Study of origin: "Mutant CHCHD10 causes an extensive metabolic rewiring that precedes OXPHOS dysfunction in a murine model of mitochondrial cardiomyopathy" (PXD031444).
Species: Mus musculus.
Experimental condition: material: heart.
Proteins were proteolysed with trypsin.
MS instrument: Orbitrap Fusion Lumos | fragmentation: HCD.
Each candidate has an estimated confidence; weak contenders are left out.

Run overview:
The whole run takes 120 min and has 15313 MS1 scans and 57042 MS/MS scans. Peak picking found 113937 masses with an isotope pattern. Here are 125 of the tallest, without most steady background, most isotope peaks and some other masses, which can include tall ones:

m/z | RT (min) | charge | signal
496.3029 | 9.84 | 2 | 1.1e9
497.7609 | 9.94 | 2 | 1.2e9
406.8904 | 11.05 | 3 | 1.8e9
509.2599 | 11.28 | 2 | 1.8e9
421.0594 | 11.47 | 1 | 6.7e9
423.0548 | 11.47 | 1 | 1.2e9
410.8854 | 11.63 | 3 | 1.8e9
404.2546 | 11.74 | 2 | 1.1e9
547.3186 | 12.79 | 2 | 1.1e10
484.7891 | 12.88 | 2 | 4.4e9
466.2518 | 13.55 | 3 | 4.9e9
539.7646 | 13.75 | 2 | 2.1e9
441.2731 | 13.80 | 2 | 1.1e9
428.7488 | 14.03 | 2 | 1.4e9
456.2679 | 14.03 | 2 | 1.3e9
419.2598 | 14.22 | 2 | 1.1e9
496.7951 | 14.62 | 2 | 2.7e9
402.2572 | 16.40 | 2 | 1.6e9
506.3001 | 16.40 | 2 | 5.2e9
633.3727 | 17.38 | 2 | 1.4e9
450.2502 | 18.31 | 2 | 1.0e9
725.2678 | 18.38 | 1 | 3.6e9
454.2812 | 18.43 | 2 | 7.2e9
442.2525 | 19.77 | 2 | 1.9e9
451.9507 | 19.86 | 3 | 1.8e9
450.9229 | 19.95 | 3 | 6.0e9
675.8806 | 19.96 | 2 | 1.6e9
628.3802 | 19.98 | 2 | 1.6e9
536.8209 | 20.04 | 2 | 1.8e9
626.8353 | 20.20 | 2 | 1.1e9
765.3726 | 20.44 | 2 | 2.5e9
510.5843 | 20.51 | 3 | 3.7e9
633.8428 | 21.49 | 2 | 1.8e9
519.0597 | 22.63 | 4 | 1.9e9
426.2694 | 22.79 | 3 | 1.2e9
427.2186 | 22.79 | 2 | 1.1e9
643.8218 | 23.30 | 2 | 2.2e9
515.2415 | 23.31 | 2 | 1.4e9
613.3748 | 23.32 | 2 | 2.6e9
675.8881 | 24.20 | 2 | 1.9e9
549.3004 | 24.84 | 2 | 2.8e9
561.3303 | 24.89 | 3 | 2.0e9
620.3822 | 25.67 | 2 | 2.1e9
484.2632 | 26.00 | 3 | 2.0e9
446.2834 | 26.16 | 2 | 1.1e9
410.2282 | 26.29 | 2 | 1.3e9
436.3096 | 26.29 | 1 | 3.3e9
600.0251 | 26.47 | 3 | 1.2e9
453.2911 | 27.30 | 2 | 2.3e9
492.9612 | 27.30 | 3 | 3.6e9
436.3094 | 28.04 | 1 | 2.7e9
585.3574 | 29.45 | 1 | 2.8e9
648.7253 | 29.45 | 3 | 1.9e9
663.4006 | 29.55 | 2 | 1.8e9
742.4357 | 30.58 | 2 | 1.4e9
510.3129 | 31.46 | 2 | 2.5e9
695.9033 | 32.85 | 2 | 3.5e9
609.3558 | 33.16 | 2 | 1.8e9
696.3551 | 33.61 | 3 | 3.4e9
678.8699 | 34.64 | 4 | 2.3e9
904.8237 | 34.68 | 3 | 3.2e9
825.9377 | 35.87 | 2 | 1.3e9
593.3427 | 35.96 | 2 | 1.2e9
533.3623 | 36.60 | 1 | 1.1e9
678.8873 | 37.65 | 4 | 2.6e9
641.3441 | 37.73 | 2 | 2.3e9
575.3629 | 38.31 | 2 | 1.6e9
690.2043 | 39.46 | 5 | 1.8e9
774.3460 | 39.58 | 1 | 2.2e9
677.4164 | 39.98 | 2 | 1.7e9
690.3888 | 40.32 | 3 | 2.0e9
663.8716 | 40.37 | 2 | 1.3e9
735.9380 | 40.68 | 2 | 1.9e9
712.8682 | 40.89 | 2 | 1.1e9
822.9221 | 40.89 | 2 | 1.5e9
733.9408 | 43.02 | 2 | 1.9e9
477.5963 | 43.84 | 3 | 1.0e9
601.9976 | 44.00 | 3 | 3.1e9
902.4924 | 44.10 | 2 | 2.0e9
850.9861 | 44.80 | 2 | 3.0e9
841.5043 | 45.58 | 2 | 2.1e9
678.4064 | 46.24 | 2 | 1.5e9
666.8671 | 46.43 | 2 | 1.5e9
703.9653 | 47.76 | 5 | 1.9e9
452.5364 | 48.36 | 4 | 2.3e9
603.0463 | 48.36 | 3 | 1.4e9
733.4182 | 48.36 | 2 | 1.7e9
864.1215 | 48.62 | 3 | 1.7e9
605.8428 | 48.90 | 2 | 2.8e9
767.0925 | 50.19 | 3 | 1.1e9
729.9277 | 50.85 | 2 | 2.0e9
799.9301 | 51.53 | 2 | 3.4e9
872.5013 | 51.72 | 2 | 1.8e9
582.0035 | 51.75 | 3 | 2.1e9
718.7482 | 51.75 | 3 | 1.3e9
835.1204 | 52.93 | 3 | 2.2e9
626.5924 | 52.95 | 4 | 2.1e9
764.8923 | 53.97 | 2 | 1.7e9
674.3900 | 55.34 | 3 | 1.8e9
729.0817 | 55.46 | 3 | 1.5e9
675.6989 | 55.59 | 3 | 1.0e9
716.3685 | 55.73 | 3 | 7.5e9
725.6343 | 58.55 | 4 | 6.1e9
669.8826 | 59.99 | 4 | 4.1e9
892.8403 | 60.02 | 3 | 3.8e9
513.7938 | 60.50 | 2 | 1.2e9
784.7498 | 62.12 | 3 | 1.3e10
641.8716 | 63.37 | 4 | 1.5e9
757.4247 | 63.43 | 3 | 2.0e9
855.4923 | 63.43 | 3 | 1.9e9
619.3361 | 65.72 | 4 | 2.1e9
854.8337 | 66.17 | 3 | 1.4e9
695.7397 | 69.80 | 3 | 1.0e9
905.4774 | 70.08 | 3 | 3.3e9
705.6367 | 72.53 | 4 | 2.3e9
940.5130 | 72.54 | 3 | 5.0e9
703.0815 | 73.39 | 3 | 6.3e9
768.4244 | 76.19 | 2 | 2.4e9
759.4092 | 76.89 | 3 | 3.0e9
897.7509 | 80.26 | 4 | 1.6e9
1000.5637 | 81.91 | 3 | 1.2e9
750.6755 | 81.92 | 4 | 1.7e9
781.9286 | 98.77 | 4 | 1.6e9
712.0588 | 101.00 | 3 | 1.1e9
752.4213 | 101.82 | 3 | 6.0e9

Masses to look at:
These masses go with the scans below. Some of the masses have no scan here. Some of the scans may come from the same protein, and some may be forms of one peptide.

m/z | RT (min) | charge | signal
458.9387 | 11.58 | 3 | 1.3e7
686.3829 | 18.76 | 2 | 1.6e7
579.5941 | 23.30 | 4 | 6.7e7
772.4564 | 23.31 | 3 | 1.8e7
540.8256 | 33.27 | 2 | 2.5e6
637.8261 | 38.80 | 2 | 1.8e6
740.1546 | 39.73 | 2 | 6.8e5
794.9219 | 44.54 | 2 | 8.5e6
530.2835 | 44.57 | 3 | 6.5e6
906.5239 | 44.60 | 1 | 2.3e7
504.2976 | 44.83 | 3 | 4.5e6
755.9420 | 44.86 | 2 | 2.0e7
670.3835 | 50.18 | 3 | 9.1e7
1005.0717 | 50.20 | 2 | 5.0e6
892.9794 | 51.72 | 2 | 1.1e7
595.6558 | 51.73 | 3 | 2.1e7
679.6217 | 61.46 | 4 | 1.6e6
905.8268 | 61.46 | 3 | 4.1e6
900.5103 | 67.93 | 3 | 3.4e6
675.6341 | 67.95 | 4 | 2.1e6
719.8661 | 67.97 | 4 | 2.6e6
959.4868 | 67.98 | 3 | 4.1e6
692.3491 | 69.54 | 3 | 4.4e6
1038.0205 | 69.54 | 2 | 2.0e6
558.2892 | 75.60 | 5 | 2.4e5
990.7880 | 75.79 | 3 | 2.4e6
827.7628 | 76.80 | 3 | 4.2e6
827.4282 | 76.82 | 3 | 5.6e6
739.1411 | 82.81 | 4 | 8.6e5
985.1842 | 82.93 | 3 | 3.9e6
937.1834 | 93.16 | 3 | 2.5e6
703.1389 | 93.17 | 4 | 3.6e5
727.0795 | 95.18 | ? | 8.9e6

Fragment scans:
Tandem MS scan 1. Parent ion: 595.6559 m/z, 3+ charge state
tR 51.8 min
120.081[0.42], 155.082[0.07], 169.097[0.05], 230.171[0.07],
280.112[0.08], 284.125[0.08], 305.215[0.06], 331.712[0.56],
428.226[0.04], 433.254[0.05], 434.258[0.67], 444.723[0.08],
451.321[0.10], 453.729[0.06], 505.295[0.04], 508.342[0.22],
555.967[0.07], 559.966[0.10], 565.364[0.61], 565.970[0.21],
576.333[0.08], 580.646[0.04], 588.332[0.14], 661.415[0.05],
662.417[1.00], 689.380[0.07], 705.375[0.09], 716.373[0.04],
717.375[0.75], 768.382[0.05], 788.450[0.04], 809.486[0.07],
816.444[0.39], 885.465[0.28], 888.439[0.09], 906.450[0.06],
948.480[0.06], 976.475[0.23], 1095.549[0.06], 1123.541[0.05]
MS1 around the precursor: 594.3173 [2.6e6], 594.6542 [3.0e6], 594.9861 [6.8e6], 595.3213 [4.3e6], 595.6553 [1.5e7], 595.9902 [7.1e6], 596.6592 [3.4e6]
Ions assigned: y1 +K(+304.21) at 451.32; y2 +G at 508.34; y3 +G at 565.36; y4 +P at 662.42; y4^2 at 331.71; y5 +F at 809.49; b1 +(+304.21)-E at 434.26; b3 +PG at 588.33; b4 +E at 717.38; b5 +V at 816.44; b6 +C(+57.02) at 976.48; b7 +F at 1123.54; a4 at 689.38; a5 at 788.45; a6 at 948.48; a7 at 1095.55; internal PG at 155.08; internal PGE at 284.13; immonium F at 120.08; tag ion at 305.22
Interpretation: (+304.21)-EPGEVC(+57.02)FPGGK(+304.21) (0.99)

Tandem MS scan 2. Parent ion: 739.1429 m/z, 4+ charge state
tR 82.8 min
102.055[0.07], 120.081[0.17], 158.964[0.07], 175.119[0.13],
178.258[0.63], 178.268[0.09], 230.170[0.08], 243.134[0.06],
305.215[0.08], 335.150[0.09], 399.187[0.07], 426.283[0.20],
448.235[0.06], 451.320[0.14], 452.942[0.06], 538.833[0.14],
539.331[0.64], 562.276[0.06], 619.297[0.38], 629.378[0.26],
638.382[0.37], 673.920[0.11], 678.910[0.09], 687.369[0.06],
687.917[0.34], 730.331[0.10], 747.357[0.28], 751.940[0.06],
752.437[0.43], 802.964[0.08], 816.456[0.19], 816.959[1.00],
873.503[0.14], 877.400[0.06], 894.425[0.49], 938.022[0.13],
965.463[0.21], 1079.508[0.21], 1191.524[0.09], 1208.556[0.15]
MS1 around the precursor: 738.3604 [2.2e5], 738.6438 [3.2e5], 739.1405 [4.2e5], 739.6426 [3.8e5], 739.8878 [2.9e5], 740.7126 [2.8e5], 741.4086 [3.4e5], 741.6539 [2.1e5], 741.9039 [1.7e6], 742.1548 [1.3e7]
Ions assigned: y1 +R at 175.12; y2 +C(+57.02) at 335.15; y3 +L at 448.24; y4 +N at 562.28; y5 +G at 619.30; y6 +Q at 747.36; y7 +F at 894.43; y8 +A at 965.46; y9 +N at 1079.51; y10 +E at 1208.56; b2^2 +(+304.21)-NK(+304.21) at 426.28; b4^2 +PE at 539.33; b6^2 +PT at 638.38; b7^2 +V at 687.92; b8^2 +E at 752.44; b9^2 +E at 816.96; b10^2 +I at 873.50; b11^2 +E at 938.02; y6-NH3 at 730.33; y7-NH3 at 877.40; y10-NH3 at 1191.52; b6-H2O^2 at 629.38; b7-H2O^2 at 678.91; internal EI at 243.13; immonium E at 102.06; immonium F at 120.08; tag ion at 305.22
Interpretation: (+304.21)-NK(+304.21)PEPTVEEIENAFQGNLC(+57.02)R (0.99)

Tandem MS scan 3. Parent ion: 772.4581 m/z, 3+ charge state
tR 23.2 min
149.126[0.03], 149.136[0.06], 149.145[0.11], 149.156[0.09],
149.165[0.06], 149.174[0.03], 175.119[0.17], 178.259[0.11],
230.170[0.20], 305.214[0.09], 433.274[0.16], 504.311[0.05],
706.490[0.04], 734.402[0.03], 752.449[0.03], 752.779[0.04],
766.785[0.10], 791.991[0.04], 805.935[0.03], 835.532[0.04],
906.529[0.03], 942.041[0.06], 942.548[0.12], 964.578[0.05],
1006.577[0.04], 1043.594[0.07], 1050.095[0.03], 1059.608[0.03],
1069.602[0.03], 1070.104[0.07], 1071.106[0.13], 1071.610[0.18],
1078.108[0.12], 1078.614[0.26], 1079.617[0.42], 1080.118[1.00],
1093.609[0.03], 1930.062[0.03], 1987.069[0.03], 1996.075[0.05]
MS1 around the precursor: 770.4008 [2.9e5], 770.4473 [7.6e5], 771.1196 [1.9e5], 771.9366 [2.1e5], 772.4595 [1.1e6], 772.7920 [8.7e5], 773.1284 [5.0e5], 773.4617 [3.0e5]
Ions assigned: y1 +R at 175.12; y3 +VK(+304.21) at 706.49; y4 +E at 835.53; y5 +E at 964.58; y10^2 at 906.53; y11^2 +A at 942.04; b1 +(+304.21)-Q at 433.27; b2 +A at 504.31; b4 +TE at 734.40; prec-NH3^3 at 766.79; tag ion at 305.21; y11^2 iso1 at 942.55
Interpretation: (+304.21)-QATENAK(+304.21)EEVK(+304.21)R (0.99)

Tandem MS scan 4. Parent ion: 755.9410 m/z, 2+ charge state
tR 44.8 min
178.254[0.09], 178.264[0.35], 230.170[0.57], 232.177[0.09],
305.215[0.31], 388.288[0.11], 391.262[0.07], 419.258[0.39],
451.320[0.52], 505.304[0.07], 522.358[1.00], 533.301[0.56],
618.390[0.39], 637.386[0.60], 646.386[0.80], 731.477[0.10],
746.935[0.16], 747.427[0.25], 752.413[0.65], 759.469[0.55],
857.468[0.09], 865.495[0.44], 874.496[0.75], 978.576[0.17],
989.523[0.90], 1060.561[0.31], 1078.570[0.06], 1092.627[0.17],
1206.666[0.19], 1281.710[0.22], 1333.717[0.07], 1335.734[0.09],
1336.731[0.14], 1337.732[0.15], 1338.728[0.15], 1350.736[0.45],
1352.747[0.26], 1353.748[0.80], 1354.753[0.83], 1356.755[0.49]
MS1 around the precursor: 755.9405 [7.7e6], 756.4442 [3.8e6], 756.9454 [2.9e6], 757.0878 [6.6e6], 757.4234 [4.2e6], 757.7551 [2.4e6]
Ions assigned: y1 +K(+304.21) at 451.32; y2 +A at 522.36; y3 +D at 637.39; y4 +D at 752.41; y5 +I at 865.50; y6 +L at 978.58; y7 +N at 1092.63; b1 +(+304.21)-N at 419.26; b2 +N at 533.30; b3 +L at 646.39; b4 +I at 759.47; b5 +D at 874.50; b6 +D at 989.52; b7 +A at 1060.56; b5-NH3 at 857.47; a1 at 391.26; a2 at 505.30; a3 at 618.39; a4 at 731.48; prec-H2O^2 at 746.94; prec-NH3^2 at 747.43; tag ion at 305.22
Interpretation: (+304.21)-NNLIDDAK(+304.21) (0.99)

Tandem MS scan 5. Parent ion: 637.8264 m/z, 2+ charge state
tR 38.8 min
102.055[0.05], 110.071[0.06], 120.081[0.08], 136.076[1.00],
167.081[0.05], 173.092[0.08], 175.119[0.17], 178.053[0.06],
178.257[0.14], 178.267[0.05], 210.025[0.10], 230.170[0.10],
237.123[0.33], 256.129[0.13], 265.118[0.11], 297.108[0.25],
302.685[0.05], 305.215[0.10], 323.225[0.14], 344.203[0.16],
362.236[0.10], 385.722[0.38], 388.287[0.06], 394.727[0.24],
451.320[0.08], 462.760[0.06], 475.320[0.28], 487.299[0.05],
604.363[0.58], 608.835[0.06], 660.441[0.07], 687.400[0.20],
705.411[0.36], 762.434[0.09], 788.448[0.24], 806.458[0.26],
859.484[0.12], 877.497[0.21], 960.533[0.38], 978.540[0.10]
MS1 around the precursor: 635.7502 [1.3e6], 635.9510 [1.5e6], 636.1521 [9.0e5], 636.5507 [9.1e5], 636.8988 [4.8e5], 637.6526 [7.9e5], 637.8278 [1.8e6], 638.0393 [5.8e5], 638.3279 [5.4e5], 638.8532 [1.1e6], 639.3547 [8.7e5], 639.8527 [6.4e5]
Ions assigned: y2 +YD at 297.11; b1 +(+304.21)-G at 362.24; b2 +L at 475.32; b3 +E at 604.36; b4 +T at 705.41; b5 +T at 806.46; b6 +A at 877.50; b7 +T at 978.54; b4-H2O at 687.40; b5-H2O at 788.45; b6-H2O at 859.48; b7-H2O at 960.53; internal TA at 173.09; internal TY-CO at 237.12; internal TY at 265.12; immonium E at 102.06; immonium Y at 136.08; tag ion at 305.22
Interpretation: (+304.21)-GLETTATYD (0.99)

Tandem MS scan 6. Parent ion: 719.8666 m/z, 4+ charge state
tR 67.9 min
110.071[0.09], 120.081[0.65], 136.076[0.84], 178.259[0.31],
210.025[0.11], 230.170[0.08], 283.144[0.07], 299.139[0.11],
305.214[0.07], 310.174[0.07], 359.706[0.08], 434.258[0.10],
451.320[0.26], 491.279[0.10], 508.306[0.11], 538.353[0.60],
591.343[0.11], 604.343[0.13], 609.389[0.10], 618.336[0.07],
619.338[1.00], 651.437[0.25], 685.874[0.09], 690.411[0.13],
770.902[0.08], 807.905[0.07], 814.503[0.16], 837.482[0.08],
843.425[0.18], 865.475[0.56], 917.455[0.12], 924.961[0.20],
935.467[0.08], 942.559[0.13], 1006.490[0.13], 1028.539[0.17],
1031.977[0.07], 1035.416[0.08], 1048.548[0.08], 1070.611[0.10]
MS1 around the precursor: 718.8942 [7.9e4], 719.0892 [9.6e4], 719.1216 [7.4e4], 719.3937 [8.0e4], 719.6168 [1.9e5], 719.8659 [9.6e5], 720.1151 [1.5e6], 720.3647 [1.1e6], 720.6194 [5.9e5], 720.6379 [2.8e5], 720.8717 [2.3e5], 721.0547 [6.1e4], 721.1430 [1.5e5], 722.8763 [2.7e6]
Ions assigned: y1 +K(+304.21) at 451.32; y2 +S at 538.35; y3 +L at 651.44; y4 +Y at 814.50; y5 +Q at 942.56; y6 +Q at 1070.61; y7^2 +H at 604.34; y8^2 +Y at 685.87; y10^2 +ED at 807.91; y11^2 +A at 843.43; y12^2 +Y at 924.96; y13^2 +Y at 1006.49; b1 +(+304.21)-E at 434.26; b2 +G at 491.28; b3 +Q at 619.34; b5 +VF at 865.48; b6 +Y at 1028.54; b14^2 at 1031.98; a3 at 591.34; a5 at 837.48; immonium H at 110.07; immonium F at 120.08; immonium Y at 136.08; tag ion at 305.21
Interpretation: (+304.21)-EGQVFYYAEDYHQQYLSK(+304.21) (0.99)

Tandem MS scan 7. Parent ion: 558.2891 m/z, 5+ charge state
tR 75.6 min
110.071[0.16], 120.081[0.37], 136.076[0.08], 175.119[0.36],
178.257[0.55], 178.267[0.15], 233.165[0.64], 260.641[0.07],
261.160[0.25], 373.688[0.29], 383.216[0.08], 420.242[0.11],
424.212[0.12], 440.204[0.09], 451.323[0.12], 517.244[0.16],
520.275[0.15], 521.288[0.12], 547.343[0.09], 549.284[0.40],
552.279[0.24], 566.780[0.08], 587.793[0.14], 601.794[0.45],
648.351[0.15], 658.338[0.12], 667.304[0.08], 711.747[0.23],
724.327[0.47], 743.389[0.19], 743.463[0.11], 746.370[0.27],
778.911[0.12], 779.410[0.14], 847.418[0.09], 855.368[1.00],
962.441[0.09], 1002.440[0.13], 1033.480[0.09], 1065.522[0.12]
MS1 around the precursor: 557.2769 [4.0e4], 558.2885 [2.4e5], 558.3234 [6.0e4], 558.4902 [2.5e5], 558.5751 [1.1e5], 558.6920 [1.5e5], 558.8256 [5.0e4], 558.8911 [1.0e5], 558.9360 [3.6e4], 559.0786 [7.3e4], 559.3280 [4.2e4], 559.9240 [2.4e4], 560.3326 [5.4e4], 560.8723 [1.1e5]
Ions assigned: y1 +R at 175.12; y3 +AH at 383.22; y4 +H at 520.28; y4^2 at 260.64; y6 +PE at 746.37; y6^2 at 373.69; y7 +T at 847.42; y7^2 at 424.21; y8 +D at 962.44; y9 +A at 1033.48; y9^2 at 517.24; y10^2 +V at 566.78; b1 +(+304.21)-D at 420.24; b2 +E at 549.28; b3 +V at 648.35; b7 at 1065.52; b8^2 +H at 601.79; b9^2 +I at 658.34; b11^2 +IG at 743.39; b12^2 +A at 778.91; a2 at 521.29; immonium H at 110.07; b12^2 iso1 at 779.41
Interpretation: (+304.21)-DEVTC(+57.02)VGHIIGAVVADTPEHAHR (0.99)

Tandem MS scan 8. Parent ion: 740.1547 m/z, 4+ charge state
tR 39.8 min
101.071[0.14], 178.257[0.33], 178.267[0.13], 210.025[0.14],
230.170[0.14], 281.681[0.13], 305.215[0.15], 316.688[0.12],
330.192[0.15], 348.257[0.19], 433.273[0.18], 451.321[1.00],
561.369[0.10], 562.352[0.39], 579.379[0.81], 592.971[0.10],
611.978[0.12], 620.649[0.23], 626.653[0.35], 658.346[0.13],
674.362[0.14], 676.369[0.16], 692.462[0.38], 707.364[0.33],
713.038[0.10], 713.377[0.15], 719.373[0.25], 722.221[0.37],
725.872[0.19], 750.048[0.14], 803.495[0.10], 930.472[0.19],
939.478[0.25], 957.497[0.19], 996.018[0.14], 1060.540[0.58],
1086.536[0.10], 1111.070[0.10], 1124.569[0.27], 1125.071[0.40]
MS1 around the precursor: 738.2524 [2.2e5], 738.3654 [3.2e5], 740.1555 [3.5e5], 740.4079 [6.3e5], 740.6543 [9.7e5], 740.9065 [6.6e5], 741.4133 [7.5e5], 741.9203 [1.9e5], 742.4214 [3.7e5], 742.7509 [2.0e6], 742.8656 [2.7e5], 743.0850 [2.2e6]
Ions assigned: none
Interpretation: no confident match

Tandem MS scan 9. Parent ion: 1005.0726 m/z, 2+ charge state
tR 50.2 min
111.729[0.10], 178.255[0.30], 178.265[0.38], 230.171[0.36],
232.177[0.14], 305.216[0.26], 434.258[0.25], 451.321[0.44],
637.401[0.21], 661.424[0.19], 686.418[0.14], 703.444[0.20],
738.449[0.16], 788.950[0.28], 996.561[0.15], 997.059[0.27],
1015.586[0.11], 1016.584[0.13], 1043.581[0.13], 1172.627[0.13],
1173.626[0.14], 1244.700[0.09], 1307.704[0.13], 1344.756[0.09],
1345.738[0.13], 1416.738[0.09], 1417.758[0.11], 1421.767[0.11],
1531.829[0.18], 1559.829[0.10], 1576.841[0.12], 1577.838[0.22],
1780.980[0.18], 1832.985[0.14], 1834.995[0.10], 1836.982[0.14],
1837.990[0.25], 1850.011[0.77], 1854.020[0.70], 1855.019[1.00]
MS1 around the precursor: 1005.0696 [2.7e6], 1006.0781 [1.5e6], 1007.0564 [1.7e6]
Ions assigned: y1 +K(+304.21) at 451.32; y2 +W at 637.40; y3 +T at 738.45; b1 +(+304.21)-E at 434.26; b3 +LR at 703.44; b6 +PNE at 1043.58; b7 +E at 1172.63; b3-NH3 at 686.42; a6 at 1015.59; prec-NH3^2 at 996.56; tag ion at 305.22; prec-NH3^2 iso1 at 997.06; a6 iso1 at 1016.58; b7 iso1 at 1173.63
Interpretation: (+304.21)-ELRPNEEVTWK(+304.21) (0.99)

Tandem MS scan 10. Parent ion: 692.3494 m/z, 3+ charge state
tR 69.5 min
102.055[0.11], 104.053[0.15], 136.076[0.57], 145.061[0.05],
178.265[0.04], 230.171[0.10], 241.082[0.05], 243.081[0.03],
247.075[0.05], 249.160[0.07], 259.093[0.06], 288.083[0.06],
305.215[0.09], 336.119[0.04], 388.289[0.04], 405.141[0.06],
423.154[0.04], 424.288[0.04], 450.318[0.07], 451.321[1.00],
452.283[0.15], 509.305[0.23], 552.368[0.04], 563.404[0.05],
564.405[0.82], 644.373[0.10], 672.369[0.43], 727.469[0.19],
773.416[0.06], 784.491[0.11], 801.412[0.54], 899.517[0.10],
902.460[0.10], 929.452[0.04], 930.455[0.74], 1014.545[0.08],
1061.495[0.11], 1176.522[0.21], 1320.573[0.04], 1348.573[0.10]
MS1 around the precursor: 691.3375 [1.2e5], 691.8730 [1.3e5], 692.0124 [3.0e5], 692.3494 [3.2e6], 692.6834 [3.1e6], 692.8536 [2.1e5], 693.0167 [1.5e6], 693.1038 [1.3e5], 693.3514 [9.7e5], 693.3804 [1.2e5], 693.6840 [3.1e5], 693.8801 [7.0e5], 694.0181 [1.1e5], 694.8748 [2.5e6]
Ions assigned: y1 +K(+304.21) at 451.32; y2 +L at 564.41; y3 +Y at 727.47; y4 +G at 784.49; y5 +N(+0.98) at 899.52; y6 +D at 1014.55; b1 +(+304.21)-F at 452.28; b2 +G at 509.31; b3 +Y at 672.37; b4 +E at 801.41; b5 +E at 930.46; b6 +M at 1061.50; b7 +D at 1176.52; b9 +N(+0.98)G at 1348.57; a1 at 424.29; a3 at 644.37; a4 at 773.42; a5 at 902.46; a9 at 1320.57; internal EE-H2O at 241.08; internal MD at 247.08; internal EE at 259.09; internal DN(+0.98)G at 288.08; internal N(+0.98)GY at 336.12; immonium E at 102.06; immonium M at 104.05; immonium Y at 136.08; tag ion at 305.22
Interpretation: (+304.21)-FGYEEMDN(+0.98)GYLK(+304.21) (0.99)

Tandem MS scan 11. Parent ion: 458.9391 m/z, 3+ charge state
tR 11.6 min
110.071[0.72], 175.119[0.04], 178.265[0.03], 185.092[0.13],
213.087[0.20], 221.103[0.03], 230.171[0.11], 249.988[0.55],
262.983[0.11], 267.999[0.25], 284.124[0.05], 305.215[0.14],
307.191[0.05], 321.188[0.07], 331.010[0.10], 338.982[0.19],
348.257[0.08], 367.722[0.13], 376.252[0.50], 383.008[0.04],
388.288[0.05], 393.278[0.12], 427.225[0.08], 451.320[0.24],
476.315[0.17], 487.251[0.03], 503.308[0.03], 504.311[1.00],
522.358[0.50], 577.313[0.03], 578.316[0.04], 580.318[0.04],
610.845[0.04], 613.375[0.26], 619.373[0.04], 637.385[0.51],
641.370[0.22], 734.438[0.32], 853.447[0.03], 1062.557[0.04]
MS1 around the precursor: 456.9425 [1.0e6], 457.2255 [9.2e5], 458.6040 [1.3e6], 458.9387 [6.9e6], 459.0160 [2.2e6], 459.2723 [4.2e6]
Ions assigned: y1 +K(+304.21) at 451.32; y2 +A at 522.36; y3 +D at 637.39; y4 +P at 734.44; y4^2 at 367.72; b1 +(+304.21)-A at 376.25; b2 +Q at 504.31; b3 +H at 641.37; b3^2 at 321.19; b5 +PD at 853.45; b5^2 at 427.23; y3-H2O at 619.37; a1 at 348.26; a2 at 476.32; a3 at 613.38; internal PD-CO at 185.09; internal PD at 213.09; internal PDA at 284.12; immonium H at 110.07; tag ion at 305.22
Interpretation: (+304.21)-AQHPDAK(+304.21) (0.99)

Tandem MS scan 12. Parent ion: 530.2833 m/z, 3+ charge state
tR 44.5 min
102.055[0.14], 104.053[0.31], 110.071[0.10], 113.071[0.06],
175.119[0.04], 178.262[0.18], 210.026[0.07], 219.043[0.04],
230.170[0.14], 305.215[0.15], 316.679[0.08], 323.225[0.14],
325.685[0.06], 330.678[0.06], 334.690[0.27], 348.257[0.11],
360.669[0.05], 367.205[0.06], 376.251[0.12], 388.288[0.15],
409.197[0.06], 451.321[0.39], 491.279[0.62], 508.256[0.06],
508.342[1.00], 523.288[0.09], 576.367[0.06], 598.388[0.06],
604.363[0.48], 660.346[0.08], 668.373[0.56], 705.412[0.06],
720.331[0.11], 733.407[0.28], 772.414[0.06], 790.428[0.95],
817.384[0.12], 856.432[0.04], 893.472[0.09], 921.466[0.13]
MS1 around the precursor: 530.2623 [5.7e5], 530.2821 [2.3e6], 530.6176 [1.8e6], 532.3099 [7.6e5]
Ions assigned: y1 +K(+304.21) at 451.32; y2 +G at 508.34; y3 +C(+57.02) at 668.37; y3^2 at 334.69; y5 +GM at 856.43; b1 +(+304.21)-A at 376.25; b2 +D at 491.28; b3 +L at 604.36; b4 +E at 733.41; b5 +G at 790.43; b6 +M at 921.47; b5-H2O at 772.41; a1 at 348.26; a3 at 576.37; a4 at 705.41; a6 at 893.47; immonium E at 102.06; immonium M at 104.05; tag ion at 305.22
Interpretation: (+304.21)-ADLEGMC(+57.02)GK(+304.21) (0.99)

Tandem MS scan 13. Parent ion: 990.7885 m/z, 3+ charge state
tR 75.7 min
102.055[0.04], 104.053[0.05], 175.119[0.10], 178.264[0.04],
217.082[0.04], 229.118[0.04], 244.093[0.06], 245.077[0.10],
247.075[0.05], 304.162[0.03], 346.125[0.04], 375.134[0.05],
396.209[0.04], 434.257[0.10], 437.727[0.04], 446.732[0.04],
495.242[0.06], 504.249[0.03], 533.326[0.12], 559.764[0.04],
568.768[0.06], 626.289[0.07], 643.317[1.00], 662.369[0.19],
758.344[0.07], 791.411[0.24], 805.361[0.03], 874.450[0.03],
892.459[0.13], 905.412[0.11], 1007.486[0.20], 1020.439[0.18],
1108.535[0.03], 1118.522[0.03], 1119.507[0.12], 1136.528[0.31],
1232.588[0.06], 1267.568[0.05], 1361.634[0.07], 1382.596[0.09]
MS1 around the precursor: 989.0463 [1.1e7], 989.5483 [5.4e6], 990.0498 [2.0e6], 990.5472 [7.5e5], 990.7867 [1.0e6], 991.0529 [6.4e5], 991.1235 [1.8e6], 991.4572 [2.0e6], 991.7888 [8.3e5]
Ions assigned: y1 +R at 175.12; y2 +E at 304.16; y5 +PNQ at 643.32; y6 +D at 758.34; y7 +F at 905.41; y8 +D at 1020.44; y9 +V at 1119.51; y10 +L at 1232.59; y11 +E at 1361.63; b1 +(+304.21)-E at 434.26; b2 +V at 533.33; b3 +E at 662.37; b4 +E at 791.41; b5 +T at 892.46; b6 +D at 1007.49; b7 +E at 1136.53; b8 +M at 1267.57; b9 +D at 1382.60; y5-NH3 at 626.29; b5-H2O at 874.45; b7-H2O at 1118.52; a7 at 1108.54; internal TD at 217.08; internal VE at 229.12; internal DQ at 244.09; internal DE at 245.08; internal MD at 247.08; internal ETD at 346.13; internal MDQ at 375.13; immonium E at 102.06; immonium M at 104.05
Interpretation: (+304.21)-EVEETDEMDQVELVDFDPNQER (0.99)

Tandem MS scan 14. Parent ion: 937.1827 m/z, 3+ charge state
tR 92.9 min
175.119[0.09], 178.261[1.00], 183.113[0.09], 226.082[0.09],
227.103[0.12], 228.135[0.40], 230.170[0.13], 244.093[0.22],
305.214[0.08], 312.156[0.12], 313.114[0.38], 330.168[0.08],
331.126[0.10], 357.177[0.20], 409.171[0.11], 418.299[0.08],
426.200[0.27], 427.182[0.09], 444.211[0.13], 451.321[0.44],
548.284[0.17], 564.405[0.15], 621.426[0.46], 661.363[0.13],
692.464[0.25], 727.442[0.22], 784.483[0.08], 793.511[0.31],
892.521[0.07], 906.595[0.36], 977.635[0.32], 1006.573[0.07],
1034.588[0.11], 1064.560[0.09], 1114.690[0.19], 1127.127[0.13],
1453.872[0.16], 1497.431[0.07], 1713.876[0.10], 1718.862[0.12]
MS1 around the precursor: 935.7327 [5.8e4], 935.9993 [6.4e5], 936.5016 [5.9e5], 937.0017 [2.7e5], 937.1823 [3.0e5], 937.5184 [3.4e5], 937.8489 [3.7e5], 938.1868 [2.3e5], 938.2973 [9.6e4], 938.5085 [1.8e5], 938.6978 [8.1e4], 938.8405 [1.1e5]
Ions assigned: y1 +K(+304.21) at 451.32; y2 +L at 564.41; y3 +G at 621.43; y4 +A at 692.46; y5 +T at 793.51; y6 +L at 906.60; y7 +A at 977.64; y8 +H at 1114.69; y11 +PEL at 1453.87; y11^2 at 727.44; y17^2 at 1034.59; y19^2 +GQ at 1127.13; b2 +IN at 228.14; b3 +E at 357.18; b4 +S at 444.21; b4-H2O at 426.20; b4-NH3 at 427.18; internal NE-H2O at 226.08; internal PE at 227.10; internal NE at 244.09; internal ESI-H2O at 312.16; internal NES-H2O at 313.11; internal ESI at 330.17; internal NES at 331.13; internal PELHA at 548.28; tag ion at 305.21
Interpretation: INESIGQGDLSELPELHALTAGLK(+304.21) (0.99)

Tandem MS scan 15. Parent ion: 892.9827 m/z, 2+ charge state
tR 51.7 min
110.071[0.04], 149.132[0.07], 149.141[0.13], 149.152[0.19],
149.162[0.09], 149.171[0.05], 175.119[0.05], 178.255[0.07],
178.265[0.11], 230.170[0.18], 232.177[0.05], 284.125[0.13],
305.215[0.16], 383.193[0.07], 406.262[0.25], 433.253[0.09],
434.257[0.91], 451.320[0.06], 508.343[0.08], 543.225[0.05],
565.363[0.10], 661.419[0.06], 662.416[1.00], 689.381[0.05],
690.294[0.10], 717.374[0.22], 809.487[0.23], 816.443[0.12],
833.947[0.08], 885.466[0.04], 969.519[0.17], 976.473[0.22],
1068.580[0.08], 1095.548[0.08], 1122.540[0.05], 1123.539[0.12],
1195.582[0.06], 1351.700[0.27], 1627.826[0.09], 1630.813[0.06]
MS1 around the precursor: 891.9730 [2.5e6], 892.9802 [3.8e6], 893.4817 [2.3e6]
The same neutral mass as scan 1, at another charge and at about the same time. Recurring here: that scan's b5, b6, b7, y1, y2, y3, y4 and y5.
Ions assigned: y1 +K(+304.21) at 451.32; y2 +G at 508.34; y3 +G at 565.36; y4 +P at 662.42; y5 +F at 809.49; y6 +C(+57.02) at 969.52; y7 +V at 1068.58; y10 +PGE at 1351.70; b1 +(+304.21)-E at 434.26; b4 +PGE at 717.37; b5 +V at 816.44; b6 +C(+57.02) at 976.47; b7 +F at 1123.54; a1 at 406.26; a4 at 689.38; a7 at 1095.55; internal PGE at 284.13; internal PGEV at 383.19; internal PGEVC(+57.02) at 543.23; internal PGEVC(+57.02)F at 690.29; tag ion at 305.22
Interpretation: (+304.21)-EPGEVC(+57.02)FPGGK(+304.21) (0.99)

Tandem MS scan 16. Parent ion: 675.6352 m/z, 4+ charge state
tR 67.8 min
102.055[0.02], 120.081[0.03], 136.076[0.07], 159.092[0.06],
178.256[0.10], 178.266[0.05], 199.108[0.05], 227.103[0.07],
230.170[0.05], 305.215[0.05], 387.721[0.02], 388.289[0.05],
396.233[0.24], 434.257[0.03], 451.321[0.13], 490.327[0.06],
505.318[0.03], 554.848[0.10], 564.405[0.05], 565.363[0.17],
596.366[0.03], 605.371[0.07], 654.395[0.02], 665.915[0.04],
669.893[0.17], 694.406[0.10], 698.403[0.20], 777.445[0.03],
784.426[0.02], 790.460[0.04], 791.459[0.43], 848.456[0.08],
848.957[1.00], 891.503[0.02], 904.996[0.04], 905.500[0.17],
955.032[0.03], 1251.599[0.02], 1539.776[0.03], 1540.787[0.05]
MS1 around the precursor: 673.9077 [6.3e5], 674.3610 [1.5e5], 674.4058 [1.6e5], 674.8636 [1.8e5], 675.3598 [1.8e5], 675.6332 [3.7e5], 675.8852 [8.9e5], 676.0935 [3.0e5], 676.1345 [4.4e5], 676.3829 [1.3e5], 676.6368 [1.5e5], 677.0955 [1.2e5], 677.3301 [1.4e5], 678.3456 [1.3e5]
Ions assigned: y1 +K(+304.21) at 451.32; y2 +N at 565.36; y3 +E at 694.41; y4 +P at 791.46; y4^2 at 396.23; b1 +(+304.21)-E at 434.26; b3^2 +LK(+304.21) at 490.33; b4^2 +E at 554.85; b5^2 +T at 605.37; b6^2 +E at 669.89; b7^2 +G at 698.40; b9^2 +WD at 848.96; b10^2 +I at 905.50; b11^2 +V at 955.03; y4-NH3^2 at 387.72; b5-H2O^2 at 596.37; internal PE-CO at 199.11; internal PE at 227.10; immonium E at 102.06; immonium W at 159.09; tag ion at 305.22
Interpretation: (+304.21)-ELK(+304.21)ETEGWDIVPENK(+304.21) (0.99)

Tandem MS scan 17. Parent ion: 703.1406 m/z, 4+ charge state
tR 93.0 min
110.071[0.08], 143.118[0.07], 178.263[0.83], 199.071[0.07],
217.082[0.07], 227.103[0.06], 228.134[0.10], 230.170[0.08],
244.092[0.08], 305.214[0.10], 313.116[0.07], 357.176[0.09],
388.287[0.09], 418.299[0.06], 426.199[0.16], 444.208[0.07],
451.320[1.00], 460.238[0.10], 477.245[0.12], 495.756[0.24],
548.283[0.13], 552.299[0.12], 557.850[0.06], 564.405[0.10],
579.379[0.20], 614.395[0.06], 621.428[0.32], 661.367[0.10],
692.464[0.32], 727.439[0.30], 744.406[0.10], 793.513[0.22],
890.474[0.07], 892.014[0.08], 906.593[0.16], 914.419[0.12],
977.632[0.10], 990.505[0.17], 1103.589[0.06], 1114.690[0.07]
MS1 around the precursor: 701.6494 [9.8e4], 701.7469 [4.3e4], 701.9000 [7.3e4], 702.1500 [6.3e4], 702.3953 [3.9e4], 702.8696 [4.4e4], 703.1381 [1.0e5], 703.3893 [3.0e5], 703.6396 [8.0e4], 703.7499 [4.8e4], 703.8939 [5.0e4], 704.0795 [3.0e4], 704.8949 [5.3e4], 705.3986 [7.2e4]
The same neutral mass as scan 14, in a different charge state and at about the same time. The peaks in common include scan 14's y2, y3, y4, y5, y6, y7, y8 and y11^2.
Ions assigned: y1 +K(+304.21) at 451.32; y2 +L at 564.41; y3 +G at 621.43; y4 +A at 692.46; y5 +T at 793.51; y6 +L at 906.59; y7 +A at 977.63; y8 +H at 1114.69; y8^2 at 557.85; y9^2 +L at 614.40; y11^2 +PE at 727.44; y14^2 +SEL at 892.01; b2 +IN at 228.13; b3 +E at 357.18; b4 +S at 444.21; b9 at 914.42; b4-H2O at 426.20; internal ES-H2O at 199.07; internal ES at 217.08; internal PE at 227.10; internal NE at 244.09; internal PELH at 477.25; internal PELHA at 548.28; internal PELHAL at 661.37; immonium H at 110.07; tag ion at 305.21
Interpretation: INESIGQGDLSELPELHALTAGLK(+304.21) (0.99)

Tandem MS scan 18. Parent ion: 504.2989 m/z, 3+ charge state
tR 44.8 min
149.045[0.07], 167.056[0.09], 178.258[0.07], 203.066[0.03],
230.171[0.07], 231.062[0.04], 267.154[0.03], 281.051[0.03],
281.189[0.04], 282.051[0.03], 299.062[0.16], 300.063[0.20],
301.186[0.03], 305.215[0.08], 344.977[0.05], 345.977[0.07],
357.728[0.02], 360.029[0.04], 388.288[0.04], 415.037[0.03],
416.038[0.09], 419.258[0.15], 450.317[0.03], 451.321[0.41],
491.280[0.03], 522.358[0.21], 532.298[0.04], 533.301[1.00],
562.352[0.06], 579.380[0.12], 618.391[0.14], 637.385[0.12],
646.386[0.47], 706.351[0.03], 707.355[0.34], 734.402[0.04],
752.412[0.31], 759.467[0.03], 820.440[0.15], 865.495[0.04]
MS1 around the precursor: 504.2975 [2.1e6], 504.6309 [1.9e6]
The same neutral mass as scan 4, at another charge and at about the same time. The peaks in common include that scan's b2, b3, b4, y1, y2, y3, y4 and y5.
Ions assigned: y1 +K(+304.21) at 451.32; y2 +A at 522.36; y3 +D at 637.39; y4 +D at 752.41; y5 +I at 865.50; b1 +(+304.21)-N at 419.26; b2 +N at 533.30; b3 +L at 646.39; b4 +I at 759.47; y4-H2O at 734.40; a3 at 618.39; internal DD-CO at 203.07; internal DD at 231.06; tag ion at 305.22
Interpretation: (+304.21)-NNLIDDAK(+304.21) (0.99)

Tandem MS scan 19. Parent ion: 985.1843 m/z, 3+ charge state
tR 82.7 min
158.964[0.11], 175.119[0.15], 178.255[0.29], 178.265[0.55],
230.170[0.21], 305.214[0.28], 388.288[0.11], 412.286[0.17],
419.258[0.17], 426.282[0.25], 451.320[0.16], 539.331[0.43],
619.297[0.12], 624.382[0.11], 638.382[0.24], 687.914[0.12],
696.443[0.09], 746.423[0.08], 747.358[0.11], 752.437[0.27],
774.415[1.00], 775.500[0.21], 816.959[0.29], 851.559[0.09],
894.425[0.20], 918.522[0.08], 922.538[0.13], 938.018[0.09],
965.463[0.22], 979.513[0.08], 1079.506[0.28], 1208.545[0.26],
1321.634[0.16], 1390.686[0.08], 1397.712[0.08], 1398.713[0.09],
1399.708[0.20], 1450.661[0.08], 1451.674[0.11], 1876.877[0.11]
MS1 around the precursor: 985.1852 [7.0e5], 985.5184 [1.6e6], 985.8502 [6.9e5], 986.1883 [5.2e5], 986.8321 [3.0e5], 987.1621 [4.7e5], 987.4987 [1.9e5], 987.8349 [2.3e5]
Same neutral mass as scan 2, in a different charge state and at about the same time. Shared peaks include scan 2's b11^2, y1, y5, y6, y7, y8, y9 and y10.
Ions assigned: y1 +R at 175.12; y5 at 619.30; y6 +Q at 747.36; y7 +F at 894.43; y8 +A at 965.46; y9 +N at 1079.51; y10 +E at 1208.55; y11 +I at 1321.63; y12 +E at 1450.66; y16 at 1876.88; b1 +(+304.21)-N at 419.26; b2 +K(+304.21) at 851.56; b2^2 at 426.28; b4^2 +PE at 539.33; b6^2 +PT at 638.38; b7^2 +V at 687.91; b8^2 +E at 752.44; b9^2 +E at 816.96; b11^2 +IE at 938.02; prec-NH3^3 at 979.51; tag ion at 305.21; y12 iso1 at 1451.67
Interpretation: (+304.21)-NK(+304.21)PEPTVEEIENAFQGNLC(+57.02)R (0.99)

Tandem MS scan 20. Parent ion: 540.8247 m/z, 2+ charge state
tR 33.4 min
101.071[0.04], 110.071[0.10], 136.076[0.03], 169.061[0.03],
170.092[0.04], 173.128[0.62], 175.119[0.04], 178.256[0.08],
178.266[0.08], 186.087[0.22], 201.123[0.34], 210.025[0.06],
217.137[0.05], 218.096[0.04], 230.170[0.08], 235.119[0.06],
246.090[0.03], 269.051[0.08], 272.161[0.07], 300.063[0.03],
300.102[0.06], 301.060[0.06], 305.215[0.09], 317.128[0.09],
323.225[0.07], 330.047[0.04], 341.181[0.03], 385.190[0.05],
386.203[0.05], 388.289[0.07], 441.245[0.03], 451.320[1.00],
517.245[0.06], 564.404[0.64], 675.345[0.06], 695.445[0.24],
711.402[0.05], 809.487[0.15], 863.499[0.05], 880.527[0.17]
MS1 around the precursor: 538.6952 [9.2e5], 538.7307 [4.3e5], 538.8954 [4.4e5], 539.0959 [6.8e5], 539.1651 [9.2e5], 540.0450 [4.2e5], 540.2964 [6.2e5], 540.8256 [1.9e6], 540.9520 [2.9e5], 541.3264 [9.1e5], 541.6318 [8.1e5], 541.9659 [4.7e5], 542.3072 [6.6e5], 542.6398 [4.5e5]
Ions assigned: y1 +K(+304.21) at 451.32; y2 +I at 564.40; y3 +M at 695.45; y4 +N at 809.49; y5 +A at 880.53; b2 +TV at 201.12; b3 +A at 272.16; b4 +N at 386.20; b5 +M at 517.25; y5-NH3 at 863.50; a2 at 173.13; internal AN at 186.09; internal NM-CO at 218.10; internal NM at 246.09; internal ANM at 317.13; tag ion at 305.22
Interpretation: TVANMIK(+304.21) (0.98)

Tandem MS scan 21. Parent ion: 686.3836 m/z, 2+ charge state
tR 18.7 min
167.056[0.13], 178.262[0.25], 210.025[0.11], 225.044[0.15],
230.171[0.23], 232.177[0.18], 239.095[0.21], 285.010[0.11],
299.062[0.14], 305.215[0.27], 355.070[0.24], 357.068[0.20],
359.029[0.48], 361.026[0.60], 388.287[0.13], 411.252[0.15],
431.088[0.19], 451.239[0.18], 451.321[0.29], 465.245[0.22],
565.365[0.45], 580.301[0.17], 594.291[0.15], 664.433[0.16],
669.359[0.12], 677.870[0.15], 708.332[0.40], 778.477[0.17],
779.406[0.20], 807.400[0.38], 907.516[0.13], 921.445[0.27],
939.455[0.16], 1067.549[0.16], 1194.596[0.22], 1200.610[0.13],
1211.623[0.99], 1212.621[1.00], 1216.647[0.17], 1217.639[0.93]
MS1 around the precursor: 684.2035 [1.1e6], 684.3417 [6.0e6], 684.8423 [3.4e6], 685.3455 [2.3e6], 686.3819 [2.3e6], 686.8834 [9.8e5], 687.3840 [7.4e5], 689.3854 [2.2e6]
Ions assigned: y1 +K(+304.21) at 451.32; y3 +GG at 565.37; y5 +GR at 778.48; y6 +E at 907.52; b1 +(+304.21)-C(+57.02) at 465.25; b2 +E at 594.29; b4 +GR at 807.40; b6 +GG at 921.45; prec-NH3^2 at 677.87; tag ion at 305.22
Interpretation: (+304.21)-C(+57.02)EGRGGK(+304.21) (0.30)

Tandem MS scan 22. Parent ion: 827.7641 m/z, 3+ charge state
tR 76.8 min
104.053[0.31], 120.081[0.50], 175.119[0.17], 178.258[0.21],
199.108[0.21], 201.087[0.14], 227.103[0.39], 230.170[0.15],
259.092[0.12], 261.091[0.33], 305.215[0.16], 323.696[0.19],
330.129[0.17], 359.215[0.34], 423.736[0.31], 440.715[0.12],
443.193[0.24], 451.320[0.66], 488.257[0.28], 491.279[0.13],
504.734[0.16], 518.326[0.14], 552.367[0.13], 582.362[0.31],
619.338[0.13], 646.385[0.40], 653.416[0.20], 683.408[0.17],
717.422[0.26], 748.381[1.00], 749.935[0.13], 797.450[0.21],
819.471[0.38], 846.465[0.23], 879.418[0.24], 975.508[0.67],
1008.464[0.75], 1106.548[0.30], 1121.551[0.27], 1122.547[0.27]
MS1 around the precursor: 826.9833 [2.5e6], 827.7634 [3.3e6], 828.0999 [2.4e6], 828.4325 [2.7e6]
Ions assigned: y1 +K(+304.21) at 451.32; y2 +M at 582.36; y3 +T at 683.41; y4 +N at 797.45; b2 +(+304.21)-GE at 491.28; b4 +AG at 619.34; b5 +E at 748.38; b6 +M at 879.42; b7 +E at 1008.46; b8 +L at 1121.55; internal EA at 201.09; internal EM at 261.09; immonium M at 104.05; immonium F at 120.08; tag ion at 305.22; b8 iso1 at 1122.55
Interpretation: (+304.21)-GEAGEMELFVSTQNTMK(+304.21) isolated at M+1 (0.99)

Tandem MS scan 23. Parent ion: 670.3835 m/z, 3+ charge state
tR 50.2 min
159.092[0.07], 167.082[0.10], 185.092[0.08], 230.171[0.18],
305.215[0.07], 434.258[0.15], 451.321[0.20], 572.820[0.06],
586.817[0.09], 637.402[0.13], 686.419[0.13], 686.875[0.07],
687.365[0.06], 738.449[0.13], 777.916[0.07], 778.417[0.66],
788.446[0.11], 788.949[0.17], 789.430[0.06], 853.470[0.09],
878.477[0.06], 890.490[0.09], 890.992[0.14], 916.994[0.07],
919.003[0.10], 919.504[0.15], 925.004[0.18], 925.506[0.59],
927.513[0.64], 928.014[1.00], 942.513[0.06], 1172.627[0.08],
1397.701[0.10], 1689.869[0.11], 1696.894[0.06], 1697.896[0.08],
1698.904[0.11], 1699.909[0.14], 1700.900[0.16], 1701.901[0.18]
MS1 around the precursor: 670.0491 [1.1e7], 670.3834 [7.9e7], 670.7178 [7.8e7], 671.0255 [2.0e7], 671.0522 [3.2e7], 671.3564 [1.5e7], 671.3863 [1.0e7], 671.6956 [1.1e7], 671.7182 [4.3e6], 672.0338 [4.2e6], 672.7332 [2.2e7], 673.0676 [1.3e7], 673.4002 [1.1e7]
The same neutral mass as scan 9, in a different charge state and at about the same time. Recurring here: scan 9's b1, b7, y1, y2 and y3.
Ions assigned: y1 +K(+304.21) at 451.32; y2 +W at 637.40; y3 +T at 738.45; y10^2 at 788.45; b1 +(+304.21)-E at 434.26; b7 at 1172.63; b7^2 at 586.82; b9^2 +VT at 686.88; b3-NH3 at 686.42; immonium W at 159.09; tag ion at 305.22; y10^2 iso1 at 788.95
Interpretation: (+304.21)-ELRPNEEVTWK(+304.21) (0.99)

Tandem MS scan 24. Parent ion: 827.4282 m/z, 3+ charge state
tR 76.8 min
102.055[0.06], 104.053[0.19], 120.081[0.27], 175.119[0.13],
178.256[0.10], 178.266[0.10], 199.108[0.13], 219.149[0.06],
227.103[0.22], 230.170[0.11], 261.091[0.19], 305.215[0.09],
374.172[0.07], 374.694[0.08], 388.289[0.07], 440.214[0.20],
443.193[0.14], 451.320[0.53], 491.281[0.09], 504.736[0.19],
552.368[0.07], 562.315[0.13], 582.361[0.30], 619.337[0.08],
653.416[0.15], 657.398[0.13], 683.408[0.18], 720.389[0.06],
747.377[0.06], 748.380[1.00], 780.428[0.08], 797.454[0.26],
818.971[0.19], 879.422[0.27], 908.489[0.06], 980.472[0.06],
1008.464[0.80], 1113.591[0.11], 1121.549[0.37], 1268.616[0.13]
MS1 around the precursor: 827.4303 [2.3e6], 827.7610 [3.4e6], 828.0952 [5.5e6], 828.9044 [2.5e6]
Ions assigned: y1 +K(+304.21) at 451.32; y2 +M at 582.36; y3 +T at 683.41; y4 +N at 797.45; y7 +STQ at 1113.59; b2 +(+304.21)-GE at 491.28; b3 +A at 562.32; b4 +G at 619.34; b5 +E at 748.38; b6 +M at 879.42; b7 +E at 1008.46; b8 +L at 1121.55; b9 +F at 1268.62; y4-NH3 at 780.43; y5-NH3 at 908.49; a5 at 720.39; a7 at 980.47; internal EM at 261.09; immonium E at 102.06; immonium M at 104.05; immonium F at 120.08; tag ion at 305.22
Interpretation: (+304.21)-GEAGEMELFVSTQNTMK(+304.21) (0.99)

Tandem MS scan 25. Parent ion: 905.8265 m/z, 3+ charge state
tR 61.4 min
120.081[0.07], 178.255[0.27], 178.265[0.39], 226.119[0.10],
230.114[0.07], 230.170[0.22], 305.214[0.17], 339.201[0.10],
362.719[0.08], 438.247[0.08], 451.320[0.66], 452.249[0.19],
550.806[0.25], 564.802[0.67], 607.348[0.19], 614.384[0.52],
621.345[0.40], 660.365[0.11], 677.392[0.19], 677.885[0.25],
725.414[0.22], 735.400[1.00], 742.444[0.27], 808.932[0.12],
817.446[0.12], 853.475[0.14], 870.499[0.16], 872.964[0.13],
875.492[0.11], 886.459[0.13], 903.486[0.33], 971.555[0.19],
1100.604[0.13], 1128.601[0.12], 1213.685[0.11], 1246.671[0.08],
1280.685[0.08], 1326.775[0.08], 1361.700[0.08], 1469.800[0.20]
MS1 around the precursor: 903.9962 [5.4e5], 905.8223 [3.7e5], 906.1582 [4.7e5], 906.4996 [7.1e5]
Ions assigned: y1 +K(+304.21) at 451.32; y2 +Y at 614.38; y3 +Q at 742.44; y4 +Q at 870.50; y5 +T at 971.56; y7 +FQ at 1246.67; y8 +D at 1361.70; b3 +(+304.21)-RSE at 677.39; b3^2 at 339.20; b5 +PE at 903.49; b5^2 at 452.25; b7 +PQ at 1128.60; b7^2 at 564.80; b8^2 +I at 621.35; b9^2 +L at 677.89; b10 +D at 1469.80; b10^2 at 735.40; b11^2 +F at 808.93; b12^2 +Q at 872.96; y3-NH3 at 725.41; y4-NH3 at 853.48; b3-NH3 at 660.37; b5-NH3 at 886.46; a5 at 875.49; a7 at 1100.60; internal PQ at 226.12; internal QT at 230.11; immonium F at 120.08; tag ion at 305.21
Interpretation: (+304.21)-RSEPEPQILDFQTQQYK(+304.21) (0.99)

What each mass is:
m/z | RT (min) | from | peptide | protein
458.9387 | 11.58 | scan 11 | (+304.21)-AQHPDAK(+304.21) | Xdh
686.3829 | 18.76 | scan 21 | (+304.21)-C(+57.02)EGRGGK(+304.21) (only a guess) | Dnaja1, if the peptide is right
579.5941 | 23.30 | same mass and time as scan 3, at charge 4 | (+304.21)-QATENAK(+304.21)EEVK(+304.21)R | Eef1g
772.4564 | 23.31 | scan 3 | (+304.21)-QATENAK(+304.21)EEVK(+304.21)R | Eef1g
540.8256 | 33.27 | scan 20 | TVANMIK(+304.21) | Skp1
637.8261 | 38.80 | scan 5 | (+304.21)-GLETTATYD | Acox1
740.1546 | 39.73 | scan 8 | unknown | -
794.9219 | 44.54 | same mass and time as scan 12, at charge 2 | (+304.21)-ADLEGMC(+57.02)GK(+304.21) | Xdh
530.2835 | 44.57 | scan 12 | (+304.21)-ADLEGMC(+57.02)GK(+304.21) | Xdh
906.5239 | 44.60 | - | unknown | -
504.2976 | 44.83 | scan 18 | (+304.21)-NNLIDDAK(+304.21) | Nudt7
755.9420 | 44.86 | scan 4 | (+304.21)-NNLIDDAK(+304.21) | Nudt7
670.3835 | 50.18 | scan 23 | (+304.21)-ELRPNEEVTWK(+304.21) | Ndufb1
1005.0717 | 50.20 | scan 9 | (+304.21)-ELRPNEEVTWK(+304.21) | Ndufb1
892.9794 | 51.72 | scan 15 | (+304.21)-EPGEVC(+57.02)FPGGK(+304.21) | Nudt7
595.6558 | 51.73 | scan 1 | (+304.21)-EPGEVC(+57.02)FPGGK(+304.21) | Nudt7
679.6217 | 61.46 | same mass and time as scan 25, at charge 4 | (+304.21)-RSEPEPQILDFQTQQYK(+304.21) | Acox1
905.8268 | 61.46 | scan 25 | (+304.21)-RSEPEPQILDFQTQQYK(+304.21) | Acox1
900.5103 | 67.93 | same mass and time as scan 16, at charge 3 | (+304.21)-ELK(+304.21)ETEGWDIVPENK(+304.21) | Dnpep
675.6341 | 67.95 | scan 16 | (+304.21)-ELK(+304.21)ETEGWDIVPENK(+304.21) | Dnpep
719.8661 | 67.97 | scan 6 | (+304.21)-EGQVFYYAEDYHQQYLSK(+304.21) | Msra
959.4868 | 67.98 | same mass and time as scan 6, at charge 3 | (+304.21)-EGQVFYYAEDYHQQYLSK(+304.21) | Msra
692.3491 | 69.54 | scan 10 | (+304.21)-FGYEEMDN(+0.98)GYLK(+304.21) | Acox1
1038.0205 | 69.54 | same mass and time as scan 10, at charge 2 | (+304.21)-FGYEEMDN(+0.98)GYLK(+304.21) | Acox1
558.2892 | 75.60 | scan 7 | (+304.21)-DEVTC(+57.02)VGHIIGAVVADTPEHAHR | Xdh
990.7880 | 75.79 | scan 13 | (+304.21)-EVEETDEMDQVELVDFDPNQER | Dnaja1
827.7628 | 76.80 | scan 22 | (+304.21)-GEAGEMELFVSTQNTMK(+304.21) isolated at M+1 | Xdh
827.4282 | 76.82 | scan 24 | (+304.21)-GEAGEMELFVSTQNTMK(+304.21) | Xdh
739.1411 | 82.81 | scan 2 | (+304.21)-NK(+304.21)PEPTVEEIENAFQGNLC(+57.02)R | Xdh
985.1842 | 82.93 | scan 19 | (+304.21)-NK(+304.21)PEPTVEEIENAFQGNLC(+57.02)R | Xdh
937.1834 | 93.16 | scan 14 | INESIGQGDLSELPELHALTAGLK(+304.21) | Acox1
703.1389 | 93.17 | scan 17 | INESIGQGDLSELPELHALTAGLK(+304.21) | Acox1
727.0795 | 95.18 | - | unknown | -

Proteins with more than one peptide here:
- Scans 1, 4, 15 and 18: 2 peptides of Peroxisomal coenzyme A diphosphatase NUDT7 (Nudt7, Q99P30). These scans cover residues 13-20 and 67-77 of its 236 residues.
- Scans 2, 7, 11, 12, 19, 22 and 24: 5 peptides of Xanthine dehydrogenase/oxidase (Xdh, Q00519). These scans cover residues 132-151, 252-258, 532-540, 661-683 and 758-774 of its 1335 residues.
- Scans 5, 10, 14, 17 and 25: 4 peptides of Peroxisomal acyl-coenzyme A oxidase 1 (Acox1, Q9R0H0). These scans cover residues 149-157, 230-241, 314-330 and 355-378 of its 661 residues.